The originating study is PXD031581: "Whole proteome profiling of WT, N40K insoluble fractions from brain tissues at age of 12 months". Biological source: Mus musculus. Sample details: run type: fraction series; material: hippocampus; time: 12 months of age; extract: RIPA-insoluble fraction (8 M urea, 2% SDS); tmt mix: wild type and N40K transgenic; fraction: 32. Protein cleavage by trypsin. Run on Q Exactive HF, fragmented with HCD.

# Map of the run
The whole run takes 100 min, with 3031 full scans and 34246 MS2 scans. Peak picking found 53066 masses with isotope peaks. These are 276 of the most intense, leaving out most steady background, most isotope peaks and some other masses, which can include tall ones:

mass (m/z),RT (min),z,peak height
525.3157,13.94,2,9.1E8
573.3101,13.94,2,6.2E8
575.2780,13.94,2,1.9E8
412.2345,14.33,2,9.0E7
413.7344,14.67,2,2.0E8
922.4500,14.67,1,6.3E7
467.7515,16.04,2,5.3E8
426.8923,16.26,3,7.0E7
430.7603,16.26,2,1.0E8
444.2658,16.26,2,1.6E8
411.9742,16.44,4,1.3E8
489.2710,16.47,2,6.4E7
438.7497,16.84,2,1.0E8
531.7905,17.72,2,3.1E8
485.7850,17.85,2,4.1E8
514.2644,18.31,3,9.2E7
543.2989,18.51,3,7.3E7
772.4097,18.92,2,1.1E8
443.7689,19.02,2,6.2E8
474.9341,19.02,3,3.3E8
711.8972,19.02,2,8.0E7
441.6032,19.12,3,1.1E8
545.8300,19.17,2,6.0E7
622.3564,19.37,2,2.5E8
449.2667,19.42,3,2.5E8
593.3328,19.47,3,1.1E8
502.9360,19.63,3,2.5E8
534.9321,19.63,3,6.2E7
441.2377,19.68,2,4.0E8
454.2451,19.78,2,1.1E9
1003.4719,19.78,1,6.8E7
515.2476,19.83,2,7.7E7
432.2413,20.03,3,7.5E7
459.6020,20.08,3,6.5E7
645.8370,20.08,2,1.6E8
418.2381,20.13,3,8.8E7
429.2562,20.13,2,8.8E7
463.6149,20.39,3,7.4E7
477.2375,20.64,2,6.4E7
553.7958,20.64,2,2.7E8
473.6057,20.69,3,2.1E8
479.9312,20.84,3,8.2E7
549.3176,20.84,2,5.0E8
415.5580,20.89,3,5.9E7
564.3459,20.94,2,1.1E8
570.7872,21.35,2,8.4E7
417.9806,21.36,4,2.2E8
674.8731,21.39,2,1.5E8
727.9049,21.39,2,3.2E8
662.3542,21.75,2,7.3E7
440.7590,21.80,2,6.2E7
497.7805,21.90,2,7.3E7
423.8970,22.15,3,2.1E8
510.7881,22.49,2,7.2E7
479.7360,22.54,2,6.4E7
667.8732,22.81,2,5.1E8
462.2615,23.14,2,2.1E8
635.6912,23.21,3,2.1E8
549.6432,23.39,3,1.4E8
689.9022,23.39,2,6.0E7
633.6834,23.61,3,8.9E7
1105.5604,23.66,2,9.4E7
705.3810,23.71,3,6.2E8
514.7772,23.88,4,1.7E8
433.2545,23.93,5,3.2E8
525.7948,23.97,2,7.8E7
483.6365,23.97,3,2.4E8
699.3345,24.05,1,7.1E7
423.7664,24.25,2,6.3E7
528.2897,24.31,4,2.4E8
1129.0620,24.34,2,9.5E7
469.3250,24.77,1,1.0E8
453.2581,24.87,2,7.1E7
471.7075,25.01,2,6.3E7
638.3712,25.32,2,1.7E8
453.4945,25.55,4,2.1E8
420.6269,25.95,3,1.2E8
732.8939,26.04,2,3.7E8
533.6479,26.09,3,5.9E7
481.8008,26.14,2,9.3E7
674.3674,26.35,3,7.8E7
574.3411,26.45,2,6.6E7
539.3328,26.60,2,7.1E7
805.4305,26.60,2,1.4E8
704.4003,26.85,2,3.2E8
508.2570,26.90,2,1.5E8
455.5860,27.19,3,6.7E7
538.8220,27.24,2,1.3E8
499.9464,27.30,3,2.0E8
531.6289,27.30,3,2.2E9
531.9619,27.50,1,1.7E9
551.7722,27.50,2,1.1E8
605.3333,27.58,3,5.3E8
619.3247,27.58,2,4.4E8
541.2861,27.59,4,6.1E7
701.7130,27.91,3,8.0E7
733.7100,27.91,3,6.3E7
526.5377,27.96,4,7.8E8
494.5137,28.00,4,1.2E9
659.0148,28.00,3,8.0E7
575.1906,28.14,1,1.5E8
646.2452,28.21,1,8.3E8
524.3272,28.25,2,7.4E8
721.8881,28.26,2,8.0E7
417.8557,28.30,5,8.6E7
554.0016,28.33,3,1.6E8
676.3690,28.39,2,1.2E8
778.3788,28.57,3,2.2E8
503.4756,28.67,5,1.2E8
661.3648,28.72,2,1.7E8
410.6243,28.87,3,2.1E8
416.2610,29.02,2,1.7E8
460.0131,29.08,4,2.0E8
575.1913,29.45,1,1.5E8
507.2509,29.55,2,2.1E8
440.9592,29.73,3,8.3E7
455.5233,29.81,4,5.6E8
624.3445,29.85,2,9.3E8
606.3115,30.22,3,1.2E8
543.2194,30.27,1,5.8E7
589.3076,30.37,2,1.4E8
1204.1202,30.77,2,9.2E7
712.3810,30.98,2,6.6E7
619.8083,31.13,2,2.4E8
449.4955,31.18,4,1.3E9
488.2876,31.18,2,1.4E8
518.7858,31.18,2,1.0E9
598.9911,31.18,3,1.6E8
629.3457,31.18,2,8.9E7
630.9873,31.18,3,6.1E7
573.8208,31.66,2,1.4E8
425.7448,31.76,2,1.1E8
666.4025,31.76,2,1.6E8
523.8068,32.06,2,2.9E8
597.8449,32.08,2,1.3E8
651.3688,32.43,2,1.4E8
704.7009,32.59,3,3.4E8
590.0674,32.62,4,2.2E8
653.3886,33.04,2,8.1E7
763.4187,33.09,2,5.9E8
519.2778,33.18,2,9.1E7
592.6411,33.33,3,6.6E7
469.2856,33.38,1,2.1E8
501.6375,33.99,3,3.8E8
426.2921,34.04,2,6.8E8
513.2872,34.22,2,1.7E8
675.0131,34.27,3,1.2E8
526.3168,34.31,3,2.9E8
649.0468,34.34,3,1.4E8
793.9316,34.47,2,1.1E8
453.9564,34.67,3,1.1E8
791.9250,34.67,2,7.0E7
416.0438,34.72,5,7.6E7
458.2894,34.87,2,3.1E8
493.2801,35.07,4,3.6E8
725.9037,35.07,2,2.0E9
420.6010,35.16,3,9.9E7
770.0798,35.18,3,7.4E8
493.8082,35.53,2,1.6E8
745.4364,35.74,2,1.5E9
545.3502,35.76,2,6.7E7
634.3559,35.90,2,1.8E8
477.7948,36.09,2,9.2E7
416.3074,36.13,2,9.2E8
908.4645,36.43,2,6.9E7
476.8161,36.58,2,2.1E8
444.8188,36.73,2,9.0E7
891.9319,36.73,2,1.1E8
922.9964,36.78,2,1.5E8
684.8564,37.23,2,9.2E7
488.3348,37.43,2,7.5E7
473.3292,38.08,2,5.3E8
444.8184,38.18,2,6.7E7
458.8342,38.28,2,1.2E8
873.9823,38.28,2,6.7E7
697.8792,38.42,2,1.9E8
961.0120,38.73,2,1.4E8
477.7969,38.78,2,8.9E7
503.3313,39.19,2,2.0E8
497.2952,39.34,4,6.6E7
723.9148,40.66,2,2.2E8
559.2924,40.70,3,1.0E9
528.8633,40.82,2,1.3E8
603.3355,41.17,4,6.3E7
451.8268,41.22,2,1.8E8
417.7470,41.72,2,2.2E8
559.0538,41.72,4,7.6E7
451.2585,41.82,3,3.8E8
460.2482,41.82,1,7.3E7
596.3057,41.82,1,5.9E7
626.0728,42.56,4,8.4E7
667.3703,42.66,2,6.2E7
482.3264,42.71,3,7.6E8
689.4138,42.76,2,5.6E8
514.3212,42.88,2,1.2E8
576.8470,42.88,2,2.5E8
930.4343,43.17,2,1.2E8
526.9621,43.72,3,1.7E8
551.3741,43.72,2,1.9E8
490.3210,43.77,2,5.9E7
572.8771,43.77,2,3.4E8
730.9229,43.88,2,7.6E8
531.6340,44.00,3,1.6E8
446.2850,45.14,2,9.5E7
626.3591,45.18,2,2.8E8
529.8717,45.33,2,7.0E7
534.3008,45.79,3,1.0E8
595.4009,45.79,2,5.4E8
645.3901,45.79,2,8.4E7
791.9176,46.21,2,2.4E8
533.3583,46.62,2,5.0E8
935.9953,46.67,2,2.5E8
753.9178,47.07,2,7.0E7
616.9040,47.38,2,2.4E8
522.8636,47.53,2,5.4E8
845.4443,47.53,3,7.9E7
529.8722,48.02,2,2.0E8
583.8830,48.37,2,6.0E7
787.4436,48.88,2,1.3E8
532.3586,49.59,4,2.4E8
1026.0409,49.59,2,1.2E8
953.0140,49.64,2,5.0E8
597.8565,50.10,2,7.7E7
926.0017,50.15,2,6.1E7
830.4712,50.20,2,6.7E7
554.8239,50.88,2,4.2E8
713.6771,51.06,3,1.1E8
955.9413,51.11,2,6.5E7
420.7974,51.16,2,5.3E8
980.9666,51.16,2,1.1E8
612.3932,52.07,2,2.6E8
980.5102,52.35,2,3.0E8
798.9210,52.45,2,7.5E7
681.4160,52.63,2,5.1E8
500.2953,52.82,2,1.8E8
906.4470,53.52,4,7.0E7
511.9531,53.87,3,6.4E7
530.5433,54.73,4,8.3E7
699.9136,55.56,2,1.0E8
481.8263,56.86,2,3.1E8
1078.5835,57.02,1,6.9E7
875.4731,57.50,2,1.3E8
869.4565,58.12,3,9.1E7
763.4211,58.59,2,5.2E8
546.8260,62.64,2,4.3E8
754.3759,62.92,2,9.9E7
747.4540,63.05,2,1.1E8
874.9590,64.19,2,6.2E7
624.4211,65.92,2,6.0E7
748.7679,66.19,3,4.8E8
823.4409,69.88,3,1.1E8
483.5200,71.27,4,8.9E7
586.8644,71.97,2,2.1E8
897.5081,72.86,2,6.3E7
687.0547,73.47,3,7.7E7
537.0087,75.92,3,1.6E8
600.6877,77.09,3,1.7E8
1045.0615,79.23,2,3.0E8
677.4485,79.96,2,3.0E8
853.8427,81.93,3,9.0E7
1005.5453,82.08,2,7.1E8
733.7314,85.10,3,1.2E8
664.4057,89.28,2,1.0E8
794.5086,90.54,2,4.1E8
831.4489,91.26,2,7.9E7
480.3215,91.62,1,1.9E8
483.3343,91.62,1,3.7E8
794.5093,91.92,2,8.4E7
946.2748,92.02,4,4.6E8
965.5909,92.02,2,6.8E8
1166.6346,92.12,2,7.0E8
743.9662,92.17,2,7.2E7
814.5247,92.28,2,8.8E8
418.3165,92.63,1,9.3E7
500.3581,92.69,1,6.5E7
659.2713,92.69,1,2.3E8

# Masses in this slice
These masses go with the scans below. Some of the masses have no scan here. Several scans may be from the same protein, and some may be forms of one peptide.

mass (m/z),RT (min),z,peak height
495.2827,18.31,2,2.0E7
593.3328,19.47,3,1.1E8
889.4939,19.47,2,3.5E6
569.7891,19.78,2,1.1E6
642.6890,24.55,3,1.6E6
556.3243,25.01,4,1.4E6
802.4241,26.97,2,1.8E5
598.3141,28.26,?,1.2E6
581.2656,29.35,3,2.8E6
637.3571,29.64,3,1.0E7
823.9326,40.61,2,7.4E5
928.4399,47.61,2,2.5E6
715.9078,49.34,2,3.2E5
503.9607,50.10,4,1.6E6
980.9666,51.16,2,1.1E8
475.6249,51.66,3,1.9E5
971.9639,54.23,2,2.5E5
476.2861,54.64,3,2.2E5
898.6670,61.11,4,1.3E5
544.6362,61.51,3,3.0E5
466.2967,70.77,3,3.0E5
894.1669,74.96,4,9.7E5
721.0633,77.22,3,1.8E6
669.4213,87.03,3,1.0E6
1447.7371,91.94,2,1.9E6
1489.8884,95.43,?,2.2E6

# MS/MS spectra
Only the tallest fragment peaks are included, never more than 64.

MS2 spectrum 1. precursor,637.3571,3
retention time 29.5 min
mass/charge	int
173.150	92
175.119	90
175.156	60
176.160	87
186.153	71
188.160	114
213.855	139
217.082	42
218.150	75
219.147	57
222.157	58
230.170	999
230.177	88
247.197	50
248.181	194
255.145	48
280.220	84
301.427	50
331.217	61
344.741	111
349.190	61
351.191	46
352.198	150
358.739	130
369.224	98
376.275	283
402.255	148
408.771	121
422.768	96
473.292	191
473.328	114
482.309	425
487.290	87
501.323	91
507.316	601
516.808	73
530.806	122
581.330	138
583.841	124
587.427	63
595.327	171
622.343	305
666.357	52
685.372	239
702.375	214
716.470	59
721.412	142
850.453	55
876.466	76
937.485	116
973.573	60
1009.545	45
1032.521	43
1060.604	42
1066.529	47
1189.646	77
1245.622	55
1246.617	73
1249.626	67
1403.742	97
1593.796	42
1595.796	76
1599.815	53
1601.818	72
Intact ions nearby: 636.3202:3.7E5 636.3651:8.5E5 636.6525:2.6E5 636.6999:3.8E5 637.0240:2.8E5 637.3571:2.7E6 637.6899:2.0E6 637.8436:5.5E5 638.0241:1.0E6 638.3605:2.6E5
Peptide: (+229.16)-K(+229.16)EQESEVDMK(+229.16) - confident
Peak assignments: 230.170 -> cleaved tag | 507.316 -> y2 | 622.343 -> y3 | 376.275 -> y1 | 702.375 -> b8^2 | 595.327 -> b6^2 | 721.412 -> y4 | 358.739 -> b2^2 | 530.806 -> b5^2 | 937.485 -> y6 | 1403.742 -> b8 | 422.768 -> b3^2 | 487.290 -> b4^2 | 1189.646 -> b6 | 587.427 -> b1 | 973.573 -> b4 | 716.470 -> b2 | 850.453 -> y5 | 1066.529 -> y7 | 1060.604 -> b5

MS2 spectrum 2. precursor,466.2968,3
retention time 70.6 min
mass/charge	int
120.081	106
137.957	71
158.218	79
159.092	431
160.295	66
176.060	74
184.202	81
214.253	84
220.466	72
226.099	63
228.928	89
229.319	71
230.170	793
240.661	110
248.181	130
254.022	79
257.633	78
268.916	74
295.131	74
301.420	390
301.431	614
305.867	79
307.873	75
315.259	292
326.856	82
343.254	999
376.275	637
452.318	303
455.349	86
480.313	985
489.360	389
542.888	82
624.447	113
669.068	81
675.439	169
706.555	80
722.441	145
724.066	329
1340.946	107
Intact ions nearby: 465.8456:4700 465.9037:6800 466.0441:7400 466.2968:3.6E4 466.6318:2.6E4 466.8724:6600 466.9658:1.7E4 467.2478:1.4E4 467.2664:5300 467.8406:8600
Peptide: (+229.16)-LHIEWIK(+229.16) - probable
Peak assignments: 343.254 -> b1 | 480.313 -> b2 | 230.170 -> cleaved tag | 376.275 -> y1 | 159.092 -> immonium W | 489.360 -> y2 | 452.318 -> a2 | 315.259 -> a1 | 675.439 -> y3 | 722.441 -> b4 | 240.661 -> b2^2

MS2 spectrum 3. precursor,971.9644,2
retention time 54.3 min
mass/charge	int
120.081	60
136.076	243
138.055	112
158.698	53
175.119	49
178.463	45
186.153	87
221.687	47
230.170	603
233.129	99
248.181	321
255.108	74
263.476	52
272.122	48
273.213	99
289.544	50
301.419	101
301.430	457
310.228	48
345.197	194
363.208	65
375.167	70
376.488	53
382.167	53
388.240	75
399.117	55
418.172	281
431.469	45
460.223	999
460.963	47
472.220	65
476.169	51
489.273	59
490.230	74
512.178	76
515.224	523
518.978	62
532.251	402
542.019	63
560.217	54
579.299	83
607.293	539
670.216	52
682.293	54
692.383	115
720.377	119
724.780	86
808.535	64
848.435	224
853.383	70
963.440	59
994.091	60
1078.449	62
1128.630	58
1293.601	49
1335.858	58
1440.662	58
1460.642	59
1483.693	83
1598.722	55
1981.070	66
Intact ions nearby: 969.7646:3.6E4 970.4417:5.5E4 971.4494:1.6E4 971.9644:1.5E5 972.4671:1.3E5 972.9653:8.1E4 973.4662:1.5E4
Peptide: (+229.16)-DDFLQQNGYTPYD(-18.01)R - probable
Peak assignments: 460.223 -> b2 | 230.170 -> cleaved tag | 607.293 -> b3 | 515.224 -> y4-17 | 532.251 -> y4 | 418.172 -> y3-17 | 136.076 -> immonium Y | 848.435 -> b5 | 345.197 -> b1 | 720.377 -> b4 | 692.383 -> a4 | 579.299 -> a3 | 1483.693 -> y12 | 255.108 -> y2-17 | 853.383 -> y7 | 1078.449 -> y9-17 | 120.081 -> immonium F | 963.440 -> p-17^2 | 1598.722 -> y13 | 175.119 -> y1 | 1293.601 -> b9-17

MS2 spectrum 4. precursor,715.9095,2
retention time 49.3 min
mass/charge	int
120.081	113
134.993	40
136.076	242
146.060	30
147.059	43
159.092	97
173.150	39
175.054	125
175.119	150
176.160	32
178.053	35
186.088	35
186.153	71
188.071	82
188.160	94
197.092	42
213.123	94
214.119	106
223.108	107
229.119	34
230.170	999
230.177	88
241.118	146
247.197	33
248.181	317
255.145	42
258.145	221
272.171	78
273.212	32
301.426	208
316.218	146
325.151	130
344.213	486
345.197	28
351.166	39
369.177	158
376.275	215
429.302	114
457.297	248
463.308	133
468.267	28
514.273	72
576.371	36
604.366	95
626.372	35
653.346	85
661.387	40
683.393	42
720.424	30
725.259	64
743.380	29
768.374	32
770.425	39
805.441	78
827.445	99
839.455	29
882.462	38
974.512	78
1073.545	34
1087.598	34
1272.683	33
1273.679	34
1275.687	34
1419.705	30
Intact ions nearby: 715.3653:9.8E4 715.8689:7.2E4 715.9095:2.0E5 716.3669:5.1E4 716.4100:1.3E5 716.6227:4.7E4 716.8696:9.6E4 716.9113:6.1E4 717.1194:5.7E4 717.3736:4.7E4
Peptide: (+229.16)-NLFGSGYSK(+229.16) - confident
Peak assignments: 230.170 -> cleaved tag | 344.213 -> b1 | 457.297 -> b2 | 136.076 -> immonium Y | 376.275 -> y1 | 316.218 -> a1 | 463.308 -> y2 | 429.302 -> a2 | 120.081 -> immonium F | 827.445 -> y6 | 604.366 -> b3 | 805.441 -> b6 | 974.512 -> y7 | 683.393 -> y4 | 661.387 -> b4 | 770.425 -> y5 | 576.371 -> a3 | 626.372 -> y3 | 1087.598 -> y8

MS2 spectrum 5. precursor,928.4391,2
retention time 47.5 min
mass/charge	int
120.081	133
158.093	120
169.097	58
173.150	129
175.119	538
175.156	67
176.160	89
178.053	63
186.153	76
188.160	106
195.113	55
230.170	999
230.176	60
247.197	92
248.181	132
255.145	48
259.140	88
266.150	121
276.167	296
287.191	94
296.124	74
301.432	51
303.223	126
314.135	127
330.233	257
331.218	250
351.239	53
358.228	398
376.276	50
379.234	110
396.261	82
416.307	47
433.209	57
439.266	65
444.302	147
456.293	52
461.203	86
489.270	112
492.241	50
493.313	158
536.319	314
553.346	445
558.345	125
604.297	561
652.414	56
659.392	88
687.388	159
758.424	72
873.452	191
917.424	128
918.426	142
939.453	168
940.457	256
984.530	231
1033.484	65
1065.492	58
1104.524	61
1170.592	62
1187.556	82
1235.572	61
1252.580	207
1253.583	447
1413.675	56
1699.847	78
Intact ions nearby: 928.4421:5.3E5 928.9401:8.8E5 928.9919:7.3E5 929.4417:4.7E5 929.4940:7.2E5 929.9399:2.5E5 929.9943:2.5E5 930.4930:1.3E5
Peptide: (+229.16)-QMDPTDFVNSSETR - confident
Peak assignments: 230.170 -> cleaved tag | 604.297 -> b3 | 175.119 -> y1 | 358.228 -> b1 | 276.167 -> y2 | 330.233 -> a1 | 1252.580 -> y11 | 939.453 -> y8 | 918.426 -> b6 iso1 | 120.081 -> immonium F | 917.424 -> b6 | 314.135 -> int(DPT) | 158.093 -> y1-17 | 489.270 -> b2 | 259.140 -> y2-17 | 461.203 -> int(PTDF) | 296.124 -> int(DPT-18) | 492.241 -> y4
Likely interfering peptide: (+229.16)-TLNEADC(+57.02)ATVPPAIR, 2+, precursor 928.99. Ions: 444.302 -> b2 | 456.293 -> y4 | 553.346 -> y5 | 558.345 -> b3 | 652.414 -> y6 | 687.388 -> b4 | 758.424 -> b5 | 873.452 -> b6 | 984.530 -> y9 | 1033.484 -> b7 | 1104.524 -> b8 | 1170.592 -> y11 | 1413.675 -> y13

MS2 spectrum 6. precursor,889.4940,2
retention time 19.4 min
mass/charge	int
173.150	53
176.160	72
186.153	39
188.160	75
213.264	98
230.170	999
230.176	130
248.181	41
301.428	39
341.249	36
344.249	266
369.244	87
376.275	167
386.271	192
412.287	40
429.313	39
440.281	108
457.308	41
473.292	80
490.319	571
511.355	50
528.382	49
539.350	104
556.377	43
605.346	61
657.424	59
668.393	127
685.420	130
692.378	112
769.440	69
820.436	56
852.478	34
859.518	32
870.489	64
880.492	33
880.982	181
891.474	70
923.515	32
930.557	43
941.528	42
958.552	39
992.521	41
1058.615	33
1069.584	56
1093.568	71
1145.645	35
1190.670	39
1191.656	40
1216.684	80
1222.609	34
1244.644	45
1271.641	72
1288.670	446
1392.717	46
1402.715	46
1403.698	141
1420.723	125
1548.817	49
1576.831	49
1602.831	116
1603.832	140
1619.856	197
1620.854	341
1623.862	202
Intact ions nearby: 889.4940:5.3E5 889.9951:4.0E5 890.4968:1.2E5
Peptide: (+229.16)-RAVETTAQSDNK(+229.16) - confident
Peak assignments: 230.170 -> cleaved tag | 490.319 -> y2 | 1288.670 -> b10 | 386.271 -> b1 | 880.982 -> p-17^2 | 376.275 -> y1 | 685.420 -> b4 | 668.393 -> b4-17 | 692.378 -> y4 | 440.281 -> b2-17 | 539.350 -> b3-17 | 473.292 -> y2-17 | 1271.641 -> b10-17 | 1093.568 -> y8 | 891.474 -> y6 | 769.440 -> b5-17 | 870.489 -> b6-17 | 605.346 -> y3 | 657.424 -> a4 | 1069.584 -> b8-17 | 820.436 -> y5 | 528.382 -> a3 | 1402.715 -> b11 | 1392.717 -> y11 | 930.557 -> a7 | 556.377 -> b3 | 941.528 -> b7-17 | 457.308 -> b2 | 992.521 -> y7 | 958.552 -> b7 | 429.313 -> a2 | 1222.609 -> y9 | 880.492 -> p-18^2

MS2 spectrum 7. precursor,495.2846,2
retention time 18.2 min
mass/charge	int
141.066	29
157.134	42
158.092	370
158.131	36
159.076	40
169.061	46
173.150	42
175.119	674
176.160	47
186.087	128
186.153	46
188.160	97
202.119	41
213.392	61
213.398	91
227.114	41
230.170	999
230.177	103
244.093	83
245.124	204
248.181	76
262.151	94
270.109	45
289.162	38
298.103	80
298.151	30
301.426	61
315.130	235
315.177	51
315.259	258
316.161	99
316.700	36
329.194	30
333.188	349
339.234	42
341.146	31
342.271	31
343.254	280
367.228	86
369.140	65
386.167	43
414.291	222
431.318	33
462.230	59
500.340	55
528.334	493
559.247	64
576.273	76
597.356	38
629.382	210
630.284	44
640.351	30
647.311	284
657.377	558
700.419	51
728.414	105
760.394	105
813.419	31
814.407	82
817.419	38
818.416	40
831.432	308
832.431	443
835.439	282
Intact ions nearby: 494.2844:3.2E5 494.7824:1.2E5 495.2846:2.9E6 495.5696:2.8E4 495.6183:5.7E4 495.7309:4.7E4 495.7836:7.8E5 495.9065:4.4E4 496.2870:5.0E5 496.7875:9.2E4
Peptide: (+229.16)-IANEASR - confident
Peak assignments: 230.170 -> cleaved tag | 175.119 -> y1 | 657.377 -> b4 | 528.334 -> b3 | 158.092 -> y1-17 | 333.188 -> y3 | 647.311 -> y6 | 343.254 -> b1 | 315.259 -> a1 | 315.130 -> int(ANE) | 414.291 -> b2 | 629.382 -> a4 | 245.124 -> y2-17 | 186.087 -> int(AN) | 728.414 -> b5 | 316.161 -> y3-17 | 262.151 -> y2 | 244.093 -> int(NE) | 576.273 -> y5 | 559.247 -> y5-17 | 462.230 -> y4 | 500.340 -> a3 | 700.419 -> a5 | 315.177 -> y3-18 | 630.284 -> y6-17 | 386.167 -> int(ANEA) | 159.076 -> int(AS) | 640.351 -> b4-17 | 141.066 -> int(AS-18)

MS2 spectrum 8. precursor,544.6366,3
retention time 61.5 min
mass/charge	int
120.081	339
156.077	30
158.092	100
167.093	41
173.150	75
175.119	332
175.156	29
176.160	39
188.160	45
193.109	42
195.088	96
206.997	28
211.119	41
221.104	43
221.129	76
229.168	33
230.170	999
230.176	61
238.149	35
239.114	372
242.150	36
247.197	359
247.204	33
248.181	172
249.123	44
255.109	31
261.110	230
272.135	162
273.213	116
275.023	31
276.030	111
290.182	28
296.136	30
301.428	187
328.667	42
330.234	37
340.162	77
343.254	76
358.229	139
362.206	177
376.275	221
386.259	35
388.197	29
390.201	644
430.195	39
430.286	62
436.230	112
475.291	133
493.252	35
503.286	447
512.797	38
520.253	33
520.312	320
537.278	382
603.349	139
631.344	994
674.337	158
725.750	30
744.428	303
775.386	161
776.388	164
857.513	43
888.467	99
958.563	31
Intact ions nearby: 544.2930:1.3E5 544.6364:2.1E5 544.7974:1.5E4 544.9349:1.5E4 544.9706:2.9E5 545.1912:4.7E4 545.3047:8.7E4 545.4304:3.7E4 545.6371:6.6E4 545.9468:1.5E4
Peptide: (+229.16)-C(+57.02)LQLLTHTFNR - confident
Peak assignments: 230.170 -> cleaved tag | 631.344 -> b3 | 390.201 -> b1 | 503.286 -> b2 | 537.278 -> y4 | 239.114 -> int(TH) | 120.081 -> immonium F | 175.119 -> y1 | 744.428 -> b4 | 362.206 -> a1 | 272.135 -> y2-17 | 775.386 -> y6 | 674.337 -> y5 | 603.349 -> a3 | 475.291 -> a2 | 436.230 -> y3 | 158.092 -> y1-17 | 888.467 -> y7 | 340.162 -> int(THT) | 221.129 -> int(TF-28) | 249.123 -> int(TF) | 857.513 -> b5 | 221.104 -> int(TH-18) | 328.667 -> y5-18^2 | 211.119 -> int(TH-28) | 242.150 -> int(LQ) | 520.253 -> y4-17 | 958.563 -> b6 | 388.197 -> y6^2

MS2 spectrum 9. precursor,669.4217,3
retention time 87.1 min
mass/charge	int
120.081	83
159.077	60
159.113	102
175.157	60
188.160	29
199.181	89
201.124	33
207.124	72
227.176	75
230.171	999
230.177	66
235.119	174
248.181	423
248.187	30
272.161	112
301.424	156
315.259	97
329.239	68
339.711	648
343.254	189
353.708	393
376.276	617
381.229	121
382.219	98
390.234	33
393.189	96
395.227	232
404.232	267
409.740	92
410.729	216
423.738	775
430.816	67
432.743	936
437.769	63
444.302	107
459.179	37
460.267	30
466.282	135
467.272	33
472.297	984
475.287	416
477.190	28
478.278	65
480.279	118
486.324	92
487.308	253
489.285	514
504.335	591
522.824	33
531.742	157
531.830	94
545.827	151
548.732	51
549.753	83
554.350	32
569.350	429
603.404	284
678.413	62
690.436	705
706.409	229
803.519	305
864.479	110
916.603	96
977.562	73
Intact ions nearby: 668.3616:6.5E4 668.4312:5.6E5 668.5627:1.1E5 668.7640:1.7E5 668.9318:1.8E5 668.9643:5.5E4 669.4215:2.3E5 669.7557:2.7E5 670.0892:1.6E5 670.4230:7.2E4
Peptide: (+229.16)-IEPHTGLLLLSVQK(+229.16) - confident
Peak assignments: 230.171 -> cleaved tag | 472.297 -> b2 | 432.743 -> b6^2 | 423.738 -> b6-18^2 | 690.436 -> y4 | 376.276 -> y1 | 504.335 -> y2 | 489.285 -> b7^2 | 569.350 -> b3 | 353.708 -> b4^2 | 803.519 -> y5 | 603.404 -> y3 | 404.232 -> b5^2 | 487.308 -> y2-17 | 395.227 -> b5-18^2 | 706.409 -> b4 | 343.254 -> b1 | 235.119 -> int(PH) | 545.827 -> b8^2 | 480.279 -> b7-18^2 | 272.161 -> int(TGL) | 864.479 -> b6 | 444.302 -> a2 | 315.259 -> a1 | 393.189 -> int(PHTG) | 916.603 -> y6 | 486.324 -> y2-18 | 199.181 -> int(LL-28) | 227.176 -> int(LL) | 977.562 -> b7 | 207.124 -> int(PH-28) | 678.413 -> a4 | 159.077 -> int(TG) | 201.124 -> int(LS)

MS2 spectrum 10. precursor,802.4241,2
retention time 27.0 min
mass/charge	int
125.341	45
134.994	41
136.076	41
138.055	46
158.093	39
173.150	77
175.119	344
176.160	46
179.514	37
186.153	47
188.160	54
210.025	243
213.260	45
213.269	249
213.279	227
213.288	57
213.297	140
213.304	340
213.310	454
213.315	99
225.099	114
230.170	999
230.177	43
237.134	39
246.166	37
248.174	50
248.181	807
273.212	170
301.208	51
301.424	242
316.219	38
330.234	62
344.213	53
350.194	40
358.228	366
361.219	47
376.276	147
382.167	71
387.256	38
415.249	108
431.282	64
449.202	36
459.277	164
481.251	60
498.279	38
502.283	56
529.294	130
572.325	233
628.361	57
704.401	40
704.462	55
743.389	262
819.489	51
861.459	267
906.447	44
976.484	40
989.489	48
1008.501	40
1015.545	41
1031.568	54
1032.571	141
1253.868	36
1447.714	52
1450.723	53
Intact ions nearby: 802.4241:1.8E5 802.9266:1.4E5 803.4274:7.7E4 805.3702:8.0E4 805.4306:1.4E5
Peptide: (+229.16)-ANNVDYTVHSVR - confident
Peak assignments: 230.170 -> cleaved tag | 175.119 -> y1 | 861.459 -> y7 | 743.389 -> b5 | 273.212 -> a1 | 529.294 -> b3 | 415.249 -> b2 | 481.251 -> y4-17 | 628.361 -> b4 | 301.208 -> b1 | 989.489 -> b7-18 | 361.219 -> y3 | 906.447 -> b6 | 136.076 -> immonium Y | 976.484 -> y8 | 158.093 -> y1-17 | 387.256 -> a2 | 498.279 -> y4

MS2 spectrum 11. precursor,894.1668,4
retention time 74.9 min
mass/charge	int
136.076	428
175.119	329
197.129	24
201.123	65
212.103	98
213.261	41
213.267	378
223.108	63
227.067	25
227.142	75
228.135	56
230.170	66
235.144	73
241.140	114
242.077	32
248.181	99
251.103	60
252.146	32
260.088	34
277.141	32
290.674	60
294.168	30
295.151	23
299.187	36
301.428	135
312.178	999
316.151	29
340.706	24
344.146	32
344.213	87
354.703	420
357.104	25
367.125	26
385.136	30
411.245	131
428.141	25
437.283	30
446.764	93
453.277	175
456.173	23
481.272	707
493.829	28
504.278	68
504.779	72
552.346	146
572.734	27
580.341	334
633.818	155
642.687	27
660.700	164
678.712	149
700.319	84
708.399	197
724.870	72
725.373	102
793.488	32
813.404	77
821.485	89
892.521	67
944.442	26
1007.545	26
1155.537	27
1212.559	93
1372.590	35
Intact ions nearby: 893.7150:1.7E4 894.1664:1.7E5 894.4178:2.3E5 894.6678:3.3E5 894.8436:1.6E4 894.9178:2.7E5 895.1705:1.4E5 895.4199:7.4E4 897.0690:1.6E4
Peptide: (+229.16)-GGHVQLADGSDLSYVEDGTAC(+57.02)GPNMLC(+57.02)LDHR - confident
Peak assignments: 312.178 -> y2 | 481.272 -> b3 | 136.076 -> immonium Y | 354.703 -> b5^2 | 580.341 -> b4 | 175.119 -> y1 | 708.399 -> b5 | 453.277 -> a3 | 633.818 -> b11^2 | 552.346 -> a4 | 411.245 -> b6^2 | 241.140 -> b3^2 | 725.373 -> b13-18^2 iso1 | 212.103 -> int(PN) | 1212.559 -> y10 | 446.764 -> b7^2 | 821.485 -> b6 | 344.213 -> b2 | 700.319 -> y5 | 813.404 -> y6 | 504.779 -> b8^2 iso1 | 724.870 -> b13-18^2 | 504.278 -> b8^2 | 892.521 -> b7 | 230.170 -> cleaved tag | 201.123 -> int(LS) | 223.108 -> int(SY-28) | 251.103 -> int(SY) | 290.674 -> b4^2 | 228.135 -> int(VQ) | 1372.590 -> y11 | 260.088 -> int(DGS) | 242.077 -> int(DGS-18) | 793.488 -> a6 | 344.146 -> int(VED) | 294.168 -> y2-18 | 316.151 -> int(SDL) | 1155.537 -> y9 | 1007.545 -> b8 | 944.442 -> y7 | 295.151 -> y2-17

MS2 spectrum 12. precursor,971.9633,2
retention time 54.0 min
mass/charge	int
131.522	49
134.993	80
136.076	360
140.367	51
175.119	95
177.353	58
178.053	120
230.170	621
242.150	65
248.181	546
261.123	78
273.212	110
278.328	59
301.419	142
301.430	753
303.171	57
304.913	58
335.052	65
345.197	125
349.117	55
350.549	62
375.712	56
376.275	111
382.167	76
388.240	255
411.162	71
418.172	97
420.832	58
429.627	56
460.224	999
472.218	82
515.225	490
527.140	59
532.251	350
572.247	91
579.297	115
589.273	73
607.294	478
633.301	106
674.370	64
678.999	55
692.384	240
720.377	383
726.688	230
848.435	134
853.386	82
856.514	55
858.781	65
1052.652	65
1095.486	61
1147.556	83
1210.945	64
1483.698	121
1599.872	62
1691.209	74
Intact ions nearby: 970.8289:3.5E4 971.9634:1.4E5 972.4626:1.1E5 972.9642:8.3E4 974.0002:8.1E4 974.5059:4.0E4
Same precursor as scan 3 and at about the same time. Shared peaks include that scan's b2, b3, b4, b5, y1, y4, y7 and y12.
Peptide: (+229.16)-DDFLQQNGYTPYD(-18.01)R - probable
Peak assignments: 460.224 -> b2 | 230.170 -> cleaved tag | 515.225 -> y4-17 | 607.294 -> b3 | 720.377 -> b4 | 136.076 -> immonium Y | 532.251 -> y4 | 692.384 -> a4 | 848.435 -> b5 | 345.197 -> b1 | 1483.698 -> y12 | 579.297 -> a3 | 633.301 -> y5 | 418.172 -> y3-17 | 175.119 -> y1 | 1147.556 -> b8 | 853.386 -> y7 | 261.123 -> int(PY) | 242.150 -> int(LQ) | 1095.486 -> y9

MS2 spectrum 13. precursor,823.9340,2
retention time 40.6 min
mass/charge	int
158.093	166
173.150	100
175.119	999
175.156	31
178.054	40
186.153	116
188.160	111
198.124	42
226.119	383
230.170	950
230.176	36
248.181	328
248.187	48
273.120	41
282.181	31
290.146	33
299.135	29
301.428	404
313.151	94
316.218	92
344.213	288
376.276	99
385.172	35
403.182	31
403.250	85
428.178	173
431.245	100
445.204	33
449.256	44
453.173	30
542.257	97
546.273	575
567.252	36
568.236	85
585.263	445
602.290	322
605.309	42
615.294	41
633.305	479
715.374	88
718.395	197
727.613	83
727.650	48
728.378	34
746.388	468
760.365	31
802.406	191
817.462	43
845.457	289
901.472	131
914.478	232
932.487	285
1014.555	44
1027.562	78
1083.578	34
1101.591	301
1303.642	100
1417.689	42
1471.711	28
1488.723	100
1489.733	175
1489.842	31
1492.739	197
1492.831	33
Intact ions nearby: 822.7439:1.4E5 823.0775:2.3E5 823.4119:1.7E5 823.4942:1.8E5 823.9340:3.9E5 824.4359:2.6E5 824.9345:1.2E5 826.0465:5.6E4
Peptide: (+229.16)-NSDSIVSLPQSDR - confident
Peak assignments: 175.119 -> y1 | 230.170 -> cleaved tag | 546.273 -> b3 | 633.305 -> b4 | 746.388 -> b5 | 585.263 -> y5-17 | 226.119 -> int(PQ) | 602.290 -> y5 | 1101.591 -> y10 | 845.457 -> b6 | 344.213 -> b1 | 932.487 -> b7 | 914.478 -> b7-18 | 718.395 -> a5 | 802.406 -> y7 | 428.178 -> int(PQSD) | 158.093 -> y1-17 | 901.472 -> y8 | 1303.642 -> y12 | 431.245 -> b2 | 313.151 -> int(PQS) | 316.218 -> a1 | 715.374 -> y6 | 403.250 -> a2 | 1027.562 -> b8-18 | 1014.555 -> y9 | 817.462 -> a6 | 198.124 -> int(PQ-28) | 605.309 -> a4 | 273.120 -> y2-17 | 615.294 -> b4-18 | 728.378 -> b5-18 | 1083.578 -> y10-18 | 290.146 -> y2 | 403.182 -> int(SDSI)

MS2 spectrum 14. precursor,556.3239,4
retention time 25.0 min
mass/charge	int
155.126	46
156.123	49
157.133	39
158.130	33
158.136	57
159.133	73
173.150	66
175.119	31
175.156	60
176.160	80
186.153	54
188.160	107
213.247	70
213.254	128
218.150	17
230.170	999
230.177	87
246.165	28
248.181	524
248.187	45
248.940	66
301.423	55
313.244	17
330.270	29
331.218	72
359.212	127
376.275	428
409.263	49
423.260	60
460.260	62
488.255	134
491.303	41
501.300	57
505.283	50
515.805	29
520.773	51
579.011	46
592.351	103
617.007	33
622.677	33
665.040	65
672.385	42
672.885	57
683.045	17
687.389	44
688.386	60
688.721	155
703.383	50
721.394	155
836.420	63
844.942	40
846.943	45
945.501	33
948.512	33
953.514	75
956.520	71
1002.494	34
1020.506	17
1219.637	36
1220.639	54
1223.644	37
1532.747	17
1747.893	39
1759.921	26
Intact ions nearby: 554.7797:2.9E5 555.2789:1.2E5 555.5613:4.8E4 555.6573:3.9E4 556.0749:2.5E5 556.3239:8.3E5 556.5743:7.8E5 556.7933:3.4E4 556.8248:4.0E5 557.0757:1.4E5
Peptide: (+229.16)-EEK(+229.16)PSK(+229.16)DETDK(+229.16) - confident
Peak assignments: 230.170 -> cleaved tag | 376.275 -> y1 | 721.394 -> y4 | 488.255 -> b2 | 359.212 -> b1 | 592.351 -> y3 | 331.218 -> a1 | 836.420 -> y5 | 460.260 -> a2 | 423.260 -> b3^2 | 501.300 -> b7^3 | 703.383 -> y4-18 | 579.011 -> y9^3 | 491.303 -> y2

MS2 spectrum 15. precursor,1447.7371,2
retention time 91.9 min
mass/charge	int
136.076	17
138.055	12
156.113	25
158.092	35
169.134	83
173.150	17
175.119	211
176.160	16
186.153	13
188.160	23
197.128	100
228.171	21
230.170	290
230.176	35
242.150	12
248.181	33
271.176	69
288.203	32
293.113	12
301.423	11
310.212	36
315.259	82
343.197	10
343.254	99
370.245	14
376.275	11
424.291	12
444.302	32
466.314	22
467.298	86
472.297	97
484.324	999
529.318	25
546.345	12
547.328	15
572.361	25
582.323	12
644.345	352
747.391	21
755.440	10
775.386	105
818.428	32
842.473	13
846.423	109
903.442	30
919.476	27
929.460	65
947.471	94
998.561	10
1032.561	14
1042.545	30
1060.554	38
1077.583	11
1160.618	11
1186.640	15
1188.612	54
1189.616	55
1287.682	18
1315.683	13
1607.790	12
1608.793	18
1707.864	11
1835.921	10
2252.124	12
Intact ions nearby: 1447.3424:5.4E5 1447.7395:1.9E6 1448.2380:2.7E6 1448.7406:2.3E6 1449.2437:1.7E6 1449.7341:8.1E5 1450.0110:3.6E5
Peptide: (+229.16)-LEGDMATIQVYEETSGVSVGDPVLR - confident
Peak assignments: 484.324 -> y4 | 644.345 -> b4 | 230.170 -> cleaved tag | 175.119 -> y1 | 846.423 -> b6 | 775.386 -> b5 | 197.128 -> int(PV) | 343.254 -> b1 | 472.297 -> b2 | 947.471 -> b7 | 467.298 -> y4-17 | 169.134 -> int(PV-28) | 315.259 -> a1 | 271.176 -> y2-17 | 929.460 -> b7-18 | 1189.616 -> b9 iso1 | 1188.612 -> b9 | 1060.554 -> b8 | 310.212 -> int(PVL) | 158.092 -> y1-17 | 444.302 -> a2 | 288.203 -> y2 | 818.428 -> a6 | 1042.545 -> b8-18 | 919.476 -> a7 | 529.318 -> b3 | 466.314 -> y4-18 | 747.391 -> a5 | 1608.793 -> y15 iso1 | 1287.682 -> b10 | 136.076 -> immonium Y | 1186.640 -> y12 | 1032.561 -> a8 | 370.245 -> y3-17 | 1315.683 -> y13 | 842.473 -> y8 | 1607.790 -> y15 | 582.323 -> y5-17 | 293.113 -> int(YE) | 242.150 -> int(IQ) | 1160.618 -> a9 | 343.197 -> int(TIQ) | 998.561 -> y10 | 755.440 -> y7

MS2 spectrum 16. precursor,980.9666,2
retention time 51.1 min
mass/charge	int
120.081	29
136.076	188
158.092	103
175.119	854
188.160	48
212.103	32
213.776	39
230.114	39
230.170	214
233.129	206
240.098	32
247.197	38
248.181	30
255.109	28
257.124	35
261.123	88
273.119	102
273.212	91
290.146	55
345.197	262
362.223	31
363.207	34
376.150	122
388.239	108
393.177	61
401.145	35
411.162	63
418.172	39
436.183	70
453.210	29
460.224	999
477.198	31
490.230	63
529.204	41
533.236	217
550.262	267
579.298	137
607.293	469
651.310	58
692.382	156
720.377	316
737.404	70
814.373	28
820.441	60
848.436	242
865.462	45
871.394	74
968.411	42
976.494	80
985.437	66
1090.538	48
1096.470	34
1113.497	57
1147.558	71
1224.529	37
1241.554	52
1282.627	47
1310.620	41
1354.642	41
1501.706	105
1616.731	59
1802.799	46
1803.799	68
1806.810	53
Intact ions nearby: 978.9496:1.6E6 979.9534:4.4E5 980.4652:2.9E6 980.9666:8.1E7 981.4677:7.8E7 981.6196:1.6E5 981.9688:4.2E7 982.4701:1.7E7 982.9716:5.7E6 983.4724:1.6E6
Relative to scan 3, the neutral mass is about 18.00 Da heavier. Shared peaks include scan 3's b1, b2, b3, b4, b5 and y1. Moved by the same mass: scan 3's y4 to 550.262, y7 to 871.394, y12 to 1501.706, y13 to 1616.731.
Peptide: (+229.16)-DDFLQQNGYTPYDR - confident
Peak assignments: 460.224 -> b2 | 175.119 -> y1 | 607.293 -> b3 | 720.377 -> b4 | 550.262 -> y4 | 345.197 -> b1 | 848.436 -> b5 | 533.236 -> y4-17 | 230.170 -> cleaved tag | 233.129 -> int(PY-28) | 136.076 -> immonium Y | 692.382 -> a4 | 579.298 -> a3 | 376.150 -> int(PYD) | 1501.706 -> y12 | 158.092 -> y1-17 | 273.119 -> y2-17 | 261.123 -> int(PY) | 976.494 -> b6 | 871.394 -> y7 | 1147.558 -> b8 | 436.183 -> y3-17 | 985.437 -> y8 | 820.441 -> a5 | 1616.731 -> y13 | 651.310 -> y5 | 1113.497 -> y9 | 290.146 -> y2 | 1241.554 -> y10 | 1090.538 -> b7 | 1282.627 -> a9 | 968.411 -> y8-17 | 1310.620 -> b9 | 1354.642 -> y11 | 1224.529 -> y10-17 | 257.124 -> int(QQ) | 1096.470 -> y9-17 | 477.198 -> int(TPYD) | 120.081 -> immonium F | 453.210 -> y3 | 814.373 -> y6

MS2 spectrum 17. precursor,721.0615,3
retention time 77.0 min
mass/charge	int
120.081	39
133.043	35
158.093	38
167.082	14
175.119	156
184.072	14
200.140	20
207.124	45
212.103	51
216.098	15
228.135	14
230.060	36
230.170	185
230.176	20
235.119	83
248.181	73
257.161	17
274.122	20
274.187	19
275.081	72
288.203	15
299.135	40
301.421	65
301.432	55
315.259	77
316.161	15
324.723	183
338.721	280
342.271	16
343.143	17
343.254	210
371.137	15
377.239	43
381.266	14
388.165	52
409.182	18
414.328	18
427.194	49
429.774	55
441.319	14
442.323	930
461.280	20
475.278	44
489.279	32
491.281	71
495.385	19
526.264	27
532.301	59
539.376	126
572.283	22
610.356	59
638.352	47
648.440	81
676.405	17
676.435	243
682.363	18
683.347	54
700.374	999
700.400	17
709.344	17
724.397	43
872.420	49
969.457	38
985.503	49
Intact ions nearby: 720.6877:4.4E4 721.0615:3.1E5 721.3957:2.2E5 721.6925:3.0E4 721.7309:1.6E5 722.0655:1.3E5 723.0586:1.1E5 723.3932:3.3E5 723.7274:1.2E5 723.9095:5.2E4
Peptide: (+229.16)-IVPHIC(+57.02)NLLGDPNSQVR - confident
Peak assignments: 700.374 -> y6 | 442.323 -> b2 | 338.721 -> b4^2 | 676.435 -> b4 | 343.254 -> b1 | 230.170 -> cleaved tag | 175.119 -> y1 | 539.376 -> b3 | 235.119 -> int(PH) | 648.440 -> a4 | 315.259 -> a1 | 275.081 -> int(C(+57.02)N) | 532.301 -> b7^2 | 683.347 -> y6-17 | 388.165 -> int(IC(+57.02)N) | 212.103 -> int(PN) | 872.420 -> y8 | 427.194 -> int(PNSQ) | 985.503 -> y9 | 207.124 -> int(PH-28) | 475.278 -> b6^2 | 299.135 -> int(PNS) | 158.093 -> y1-17 | 133.043 -> immonium C(cam) | 489.279 -> y4 | 526.264 -> int(PNSQV) | 200.140 -> int(NL-28) | 274.122 -> int(IC(+57.02)) | 274.187 -> y2 | 682.363 -> y6-18 | 414.328 -> a2 | 257.161 -> y2-17 | 216.098 -> int(SQ) | 228.135 -> int(NL)

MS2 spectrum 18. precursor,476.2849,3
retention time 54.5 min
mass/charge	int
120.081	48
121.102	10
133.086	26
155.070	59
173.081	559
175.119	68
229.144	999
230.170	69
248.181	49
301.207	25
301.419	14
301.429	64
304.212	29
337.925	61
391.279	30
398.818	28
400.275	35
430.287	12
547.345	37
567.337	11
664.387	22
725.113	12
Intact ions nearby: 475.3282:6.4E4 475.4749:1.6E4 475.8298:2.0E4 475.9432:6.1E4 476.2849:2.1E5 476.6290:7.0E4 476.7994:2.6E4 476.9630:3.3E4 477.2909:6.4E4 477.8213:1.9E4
Peptide: not identified

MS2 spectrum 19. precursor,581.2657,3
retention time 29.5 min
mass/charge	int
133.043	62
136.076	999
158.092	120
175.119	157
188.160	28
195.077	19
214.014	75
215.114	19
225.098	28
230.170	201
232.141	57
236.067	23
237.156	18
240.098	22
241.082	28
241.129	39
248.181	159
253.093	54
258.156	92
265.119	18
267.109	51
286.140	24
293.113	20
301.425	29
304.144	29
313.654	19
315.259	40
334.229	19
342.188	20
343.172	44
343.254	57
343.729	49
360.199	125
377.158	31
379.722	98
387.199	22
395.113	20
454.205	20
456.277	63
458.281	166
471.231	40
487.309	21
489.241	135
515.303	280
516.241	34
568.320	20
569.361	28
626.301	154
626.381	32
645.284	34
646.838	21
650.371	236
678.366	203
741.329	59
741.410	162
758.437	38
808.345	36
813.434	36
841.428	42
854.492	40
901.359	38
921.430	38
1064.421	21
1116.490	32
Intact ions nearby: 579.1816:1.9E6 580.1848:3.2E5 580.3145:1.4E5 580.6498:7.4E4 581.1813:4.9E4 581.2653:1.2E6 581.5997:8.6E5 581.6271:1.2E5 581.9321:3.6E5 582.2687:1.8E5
Peptide: (+229.16)-LDGYYC(+57.02)DHEQGR - confident
Peak assignments: 136.076 -> immonium Y | 515.303 -> b3 | 650.371 -> a4 | 678.366 -> b4 | 230.170 -> cleaved tag | 458.281 -> b2 | 175.119 -> y1 | 626.301 -> y5 | 489.241 -> y4 | 360.199 -> y3 | 158.092 -> y1-17 | 133.043 -> immonium C(cam) | 741.329 -> y6 | 343.254 -> b1 | 232.141 -> y2 | 253.093 -> int(DH) | 267.109 -> int(HE) | 343.172 -> y3-17 | 841.428 -> b5 | 471.231 -> y4-18 | 315.259 -> a1 | 901.359 -> y7 | 813.434 -> a5 | 1116.490 -> b7 | 225.098 -> int(DH-28) | 487.309 -> a3 | 1064.421 -> y8 | 342.188 -> y3-18 | 313.654 -> y5^2 | 215.114 -> y2-17

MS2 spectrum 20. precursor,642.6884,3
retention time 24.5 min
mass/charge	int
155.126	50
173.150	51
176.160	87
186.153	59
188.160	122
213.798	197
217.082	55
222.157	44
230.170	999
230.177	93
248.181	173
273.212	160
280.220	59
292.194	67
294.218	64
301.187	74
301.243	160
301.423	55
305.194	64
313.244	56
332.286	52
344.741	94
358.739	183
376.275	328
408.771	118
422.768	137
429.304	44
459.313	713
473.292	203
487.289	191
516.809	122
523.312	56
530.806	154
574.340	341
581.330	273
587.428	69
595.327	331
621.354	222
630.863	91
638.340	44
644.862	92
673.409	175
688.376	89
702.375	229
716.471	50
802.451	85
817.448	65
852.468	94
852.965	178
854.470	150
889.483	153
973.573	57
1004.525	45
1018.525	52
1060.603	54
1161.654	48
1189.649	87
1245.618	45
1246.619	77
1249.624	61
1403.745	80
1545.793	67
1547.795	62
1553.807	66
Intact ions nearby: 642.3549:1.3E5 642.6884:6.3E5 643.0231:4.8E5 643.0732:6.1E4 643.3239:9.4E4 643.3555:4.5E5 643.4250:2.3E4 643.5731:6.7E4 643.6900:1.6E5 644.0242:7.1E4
Relative to scan 1, this peptide measures about 15.99 Da heavier. Recurring here: scan 1's b4^2, b5, b5^2, b6, b6^2, b8, b8^2 and y1. Shifted by that mass: scan 1's y2 to 523.312, y3 to 638.340.
Peptide: (+229.16)-K(+229.16)EQESEVDM(+15.99)K(+229.16) - confident
Peak assignments: 230.170 -> cleaved tag | 459.313 -> y2-64 | 574.340 -> y3-64 | 595.327 -> b6^2 | 376.275 -> y1 | 702.375 -> b8^2 | 621.354 -> p-64^3 | 487.289 -> b4^2 | 358.739 -> b2^2 | 673.409 -> y4-64 | 530.806 -> b5^2 | 889.483 -> y6-64 | 422.768 -> b3^2 | 644.862 -> b7^2 | 1189.649 -> b6 | 802.451 -> y5-64 | 1403.745 -> b8 | 587.428 -> b1 | 294.218 -> b1^2 | 973.573 -> b4 | 523.312 -> y2 | 1060.603 -> b5 | 1018.525 -> y7-64 | 716.471 -> b2 | 1161.654 -> a6 | 638.340 -> y3

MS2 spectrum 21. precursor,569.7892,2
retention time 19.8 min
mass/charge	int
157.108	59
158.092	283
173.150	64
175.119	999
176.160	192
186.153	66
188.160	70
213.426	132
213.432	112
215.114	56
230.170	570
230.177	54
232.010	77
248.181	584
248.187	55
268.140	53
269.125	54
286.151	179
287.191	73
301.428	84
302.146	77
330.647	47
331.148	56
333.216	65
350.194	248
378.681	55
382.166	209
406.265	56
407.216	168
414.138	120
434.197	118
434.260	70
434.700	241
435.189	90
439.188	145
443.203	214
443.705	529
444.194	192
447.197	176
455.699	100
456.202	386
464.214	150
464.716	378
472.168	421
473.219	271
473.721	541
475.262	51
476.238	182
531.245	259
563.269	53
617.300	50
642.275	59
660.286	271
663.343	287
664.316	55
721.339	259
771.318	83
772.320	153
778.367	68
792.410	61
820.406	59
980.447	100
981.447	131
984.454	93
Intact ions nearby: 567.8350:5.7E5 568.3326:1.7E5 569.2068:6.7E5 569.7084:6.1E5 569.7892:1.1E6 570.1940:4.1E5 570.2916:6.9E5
Peptide: (+229.16)-MDSTGVSGR - confident
Peak assignments: 175.119 -> y1 | 230.170 -> cleaved tag | 663.343 -> y7 | 158.092 -> y1-17 | 721.339 -> b5 | 476.238 -> b2 | 302.146 -> y3-17 | 778.367 -> y8 | 333.216 -> a1 | 792.410 -> a6 | 157.108 -> y1-18 | 820.406 -> b6 | 215.114 -> y2-17 | 664.316 -> b4 | 563.269 -> b3 | 475.262 -> y5

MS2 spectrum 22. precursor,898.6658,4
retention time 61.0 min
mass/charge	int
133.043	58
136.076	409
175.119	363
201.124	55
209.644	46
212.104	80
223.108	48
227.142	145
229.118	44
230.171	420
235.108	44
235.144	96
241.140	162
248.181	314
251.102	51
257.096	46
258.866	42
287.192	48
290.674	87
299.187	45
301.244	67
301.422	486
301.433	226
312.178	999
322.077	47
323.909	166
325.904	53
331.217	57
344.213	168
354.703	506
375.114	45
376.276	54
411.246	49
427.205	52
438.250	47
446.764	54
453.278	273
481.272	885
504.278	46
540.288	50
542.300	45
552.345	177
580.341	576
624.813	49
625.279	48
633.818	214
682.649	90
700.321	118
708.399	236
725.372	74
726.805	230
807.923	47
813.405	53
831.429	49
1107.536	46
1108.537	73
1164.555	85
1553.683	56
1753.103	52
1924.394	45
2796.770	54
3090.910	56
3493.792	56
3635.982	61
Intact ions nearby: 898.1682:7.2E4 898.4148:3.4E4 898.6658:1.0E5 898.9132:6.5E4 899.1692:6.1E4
Peptide: (+229.16)-GGHVQLADGSDLSYVEDGTAC(+57.02)GPNM(+15.99)LC(+57.02)LDHR as its M+2 isotope - likely / (+229.16)-GGHVQLADGSDLSYVEDGTAC(+57.02)GP(+15.99)NMLC(+57.02)LDHR as its M+2 isotope - unlikely
Positional isomers that this scan does not fully resolve.
Peak assignments, taking the likeliest candidate: 312.178 -> y2 | 481.272 -> b3 | 580.341 -> b4 | 354.703 -> b5^2 | 230.171 -> cleaved tag | 136.076 -> immonium Y | 175.119 -> y1 | 453.278 -> a3 | 708.399 -> b5 | 633.818 -> b11^2 | 552.345 -> a4 | 344.213 -> b2 | 241.140 -> b3^2 | 700.321 -> y5 | 290.674 -> b4^2 | 1164.555 -> y10-64 | 212.104 -> int(PN) | 1108.537 -> y9-64 iso1 | 133.043 -> immonium C(cam) | 201.124 -> int(LS) | 446.764 -> b7^2 | 813.405 -> y6 | 427.205 -> y3 | 251.102 -> int(SY) | 540.288 -> y4 | 411.246 -> b6^2 | 624.813 -> b11-18^2 | 223.108 -> int(SY-28) | 287.192 -> b1 | 438.250 -> b7-17^2 | 504.278 -> b8^2 | 1107.536 -> y9-64 | 375.114 -> int(DGSD) | 229.118 -> int(DL)

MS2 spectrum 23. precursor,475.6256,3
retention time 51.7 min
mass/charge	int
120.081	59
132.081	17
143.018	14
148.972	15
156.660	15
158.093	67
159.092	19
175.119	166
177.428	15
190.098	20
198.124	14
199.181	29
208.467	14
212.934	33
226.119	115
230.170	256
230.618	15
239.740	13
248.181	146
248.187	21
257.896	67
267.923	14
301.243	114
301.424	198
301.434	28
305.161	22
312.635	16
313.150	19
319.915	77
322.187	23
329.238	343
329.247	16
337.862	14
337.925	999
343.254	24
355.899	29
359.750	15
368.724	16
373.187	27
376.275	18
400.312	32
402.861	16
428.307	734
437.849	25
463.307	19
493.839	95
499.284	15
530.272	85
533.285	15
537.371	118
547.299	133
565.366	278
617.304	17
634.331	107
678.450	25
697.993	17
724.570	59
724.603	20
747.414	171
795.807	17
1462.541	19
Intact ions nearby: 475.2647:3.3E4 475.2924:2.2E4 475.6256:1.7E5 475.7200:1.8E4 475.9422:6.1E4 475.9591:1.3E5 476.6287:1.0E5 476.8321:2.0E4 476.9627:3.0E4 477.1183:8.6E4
Peptide: (+229.16)-VVHIISPQFR - confident
Peak assignments: 428.307 -> b2 | 329.238 -> b1 | 565.366 -> b3 | 230.170 -> cleaved tag | 747.414 -> y6 | 175.119 -> y1 | 547.299 -> y4 | 537.371 -> a3 | 226.119 -> int(PQ) | 301.243 -> a1 | 634.331 -> y5 | 530.272 -> y4-17 | 158.093 -> y1-17 | 120.081 -> immonium F | 400.312 -> a2 | 373.187 -> int(PQF) | 678.450 -> b4 | 322.187 -> y2 | 305.161 -> y2-17 | 313.150 -> int(SPQ) | 617.304 -> y5-17 | 499.284 -> y8^2 | 198.124 -> int(PQ-28)

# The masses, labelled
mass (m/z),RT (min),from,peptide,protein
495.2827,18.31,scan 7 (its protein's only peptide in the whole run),(+229.16)-IANEASR,H2bc21 (rests on one peptide)
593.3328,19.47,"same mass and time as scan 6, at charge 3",(+229.16)-RAVETTAQSDNK(+229.16),Atp6v1a
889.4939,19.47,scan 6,(+229.16)-RAVETTAQSDNK(+229.16),Atp6v1a
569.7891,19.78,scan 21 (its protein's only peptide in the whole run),(+229.16)-MDSTGVSGR,Adcy8 (rests on one peptide)
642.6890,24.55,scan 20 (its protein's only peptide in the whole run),(+229.16)-K(+229.16)EQESEVDM(+15.99)K(+229.16),Ndufs8 (rests on one peptide)
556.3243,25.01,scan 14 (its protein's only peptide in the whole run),(+229.16)-EEK(+229.16)PSK(+229.16)DETDK(+229.16),R3hdm1 (rests on one peptide)
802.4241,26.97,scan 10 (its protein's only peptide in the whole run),(+229.16)-ANNVDYTVHSVR,Tpp2 (rests on one peptide)
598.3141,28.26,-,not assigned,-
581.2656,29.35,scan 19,(+229.16)-LDGYYC(+57.02)DHEQGR,Adam11
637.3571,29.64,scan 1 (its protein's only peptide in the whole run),(+229.16)-K(+229.16)EQESEVDMK(+229.16),Ndufs8 (rests on one peptide)
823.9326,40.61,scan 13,(+229.16)-NSDSIVSLPQSDR,Clasp1
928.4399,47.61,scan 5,(+229.16)-QMDPTDFVNSSETR,Clasp1
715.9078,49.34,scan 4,(+229.16)-NLFGSGYSK(+229.16),Kif1b
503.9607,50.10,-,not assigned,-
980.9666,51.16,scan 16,(+229.16)-DDFLQQNGYTPYDR,Atp6v1a
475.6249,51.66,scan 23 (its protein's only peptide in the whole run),(+229.16)-VVHIISPQFR,Fat1 (rests on one peptide)
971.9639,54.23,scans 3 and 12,(+229.16)-DDFLQQNGYTPYD(-18.01)R,Atp6v1a
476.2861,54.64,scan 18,not assigned,-
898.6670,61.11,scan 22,(+229.16)-GGHVQLADGSDLSYVEDGTAC(+57.02)GPNM(+15.99)LC(+57.02)LDHR as its M+2 isotope (site uncertain),Adam11
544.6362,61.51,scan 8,(+229.16)-C(+57.02)LQLLTHTFNR,Kif1b
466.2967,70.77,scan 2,(+229.16)-LHIEWIK(+229.16),Fat3
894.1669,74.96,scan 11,(+229.16)-GGHVQLADGSDLSYVEDGTAC(+57.02)GPNMLC(+57.02)LDHR,Adam11
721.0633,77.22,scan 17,(+229.16)-IVPHIC(+57.02)NLLGDPNSQVR,Clasp1
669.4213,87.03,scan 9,(+229.16)-IEPHTGLLLLSVQK(+229.16),Dsp
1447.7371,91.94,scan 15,(+229.16)-LEGDMATIQVYEETSGVSVGDPVLR,Atp6v1a
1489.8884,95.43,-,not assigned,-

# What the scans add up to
- Scans 3, 6, 12, 15 and 16: 3 peptides of V-type proton ATPase catalytic subunit A (Atp6v1a, P50516). These scans cover residues 57-81, 517-530 and 553-564 of its 617 residues.
- Scans 4 and 8: 2 peptides of Kinesin-like protein KIF1B (Kif1b, Q60575). These scans cover residues 1423-1431 and 1585-1595 of its 1816 residues.
- Scans 5, 13 and 17: 3 peptides of CLIP-associating protein 1 (Clasp1, Q80TV8). These scans cover residues 168-184, 542-554 and 1005-1018 of its 1535 residues.
- Scans 11, 19 and 22: 2 peptides of Disintegrin and metalloproteinase domain-containing protein 11 (Adam11, Q9R1V4). These scans cover residues 534-545 and 639-669 of its 773 residues.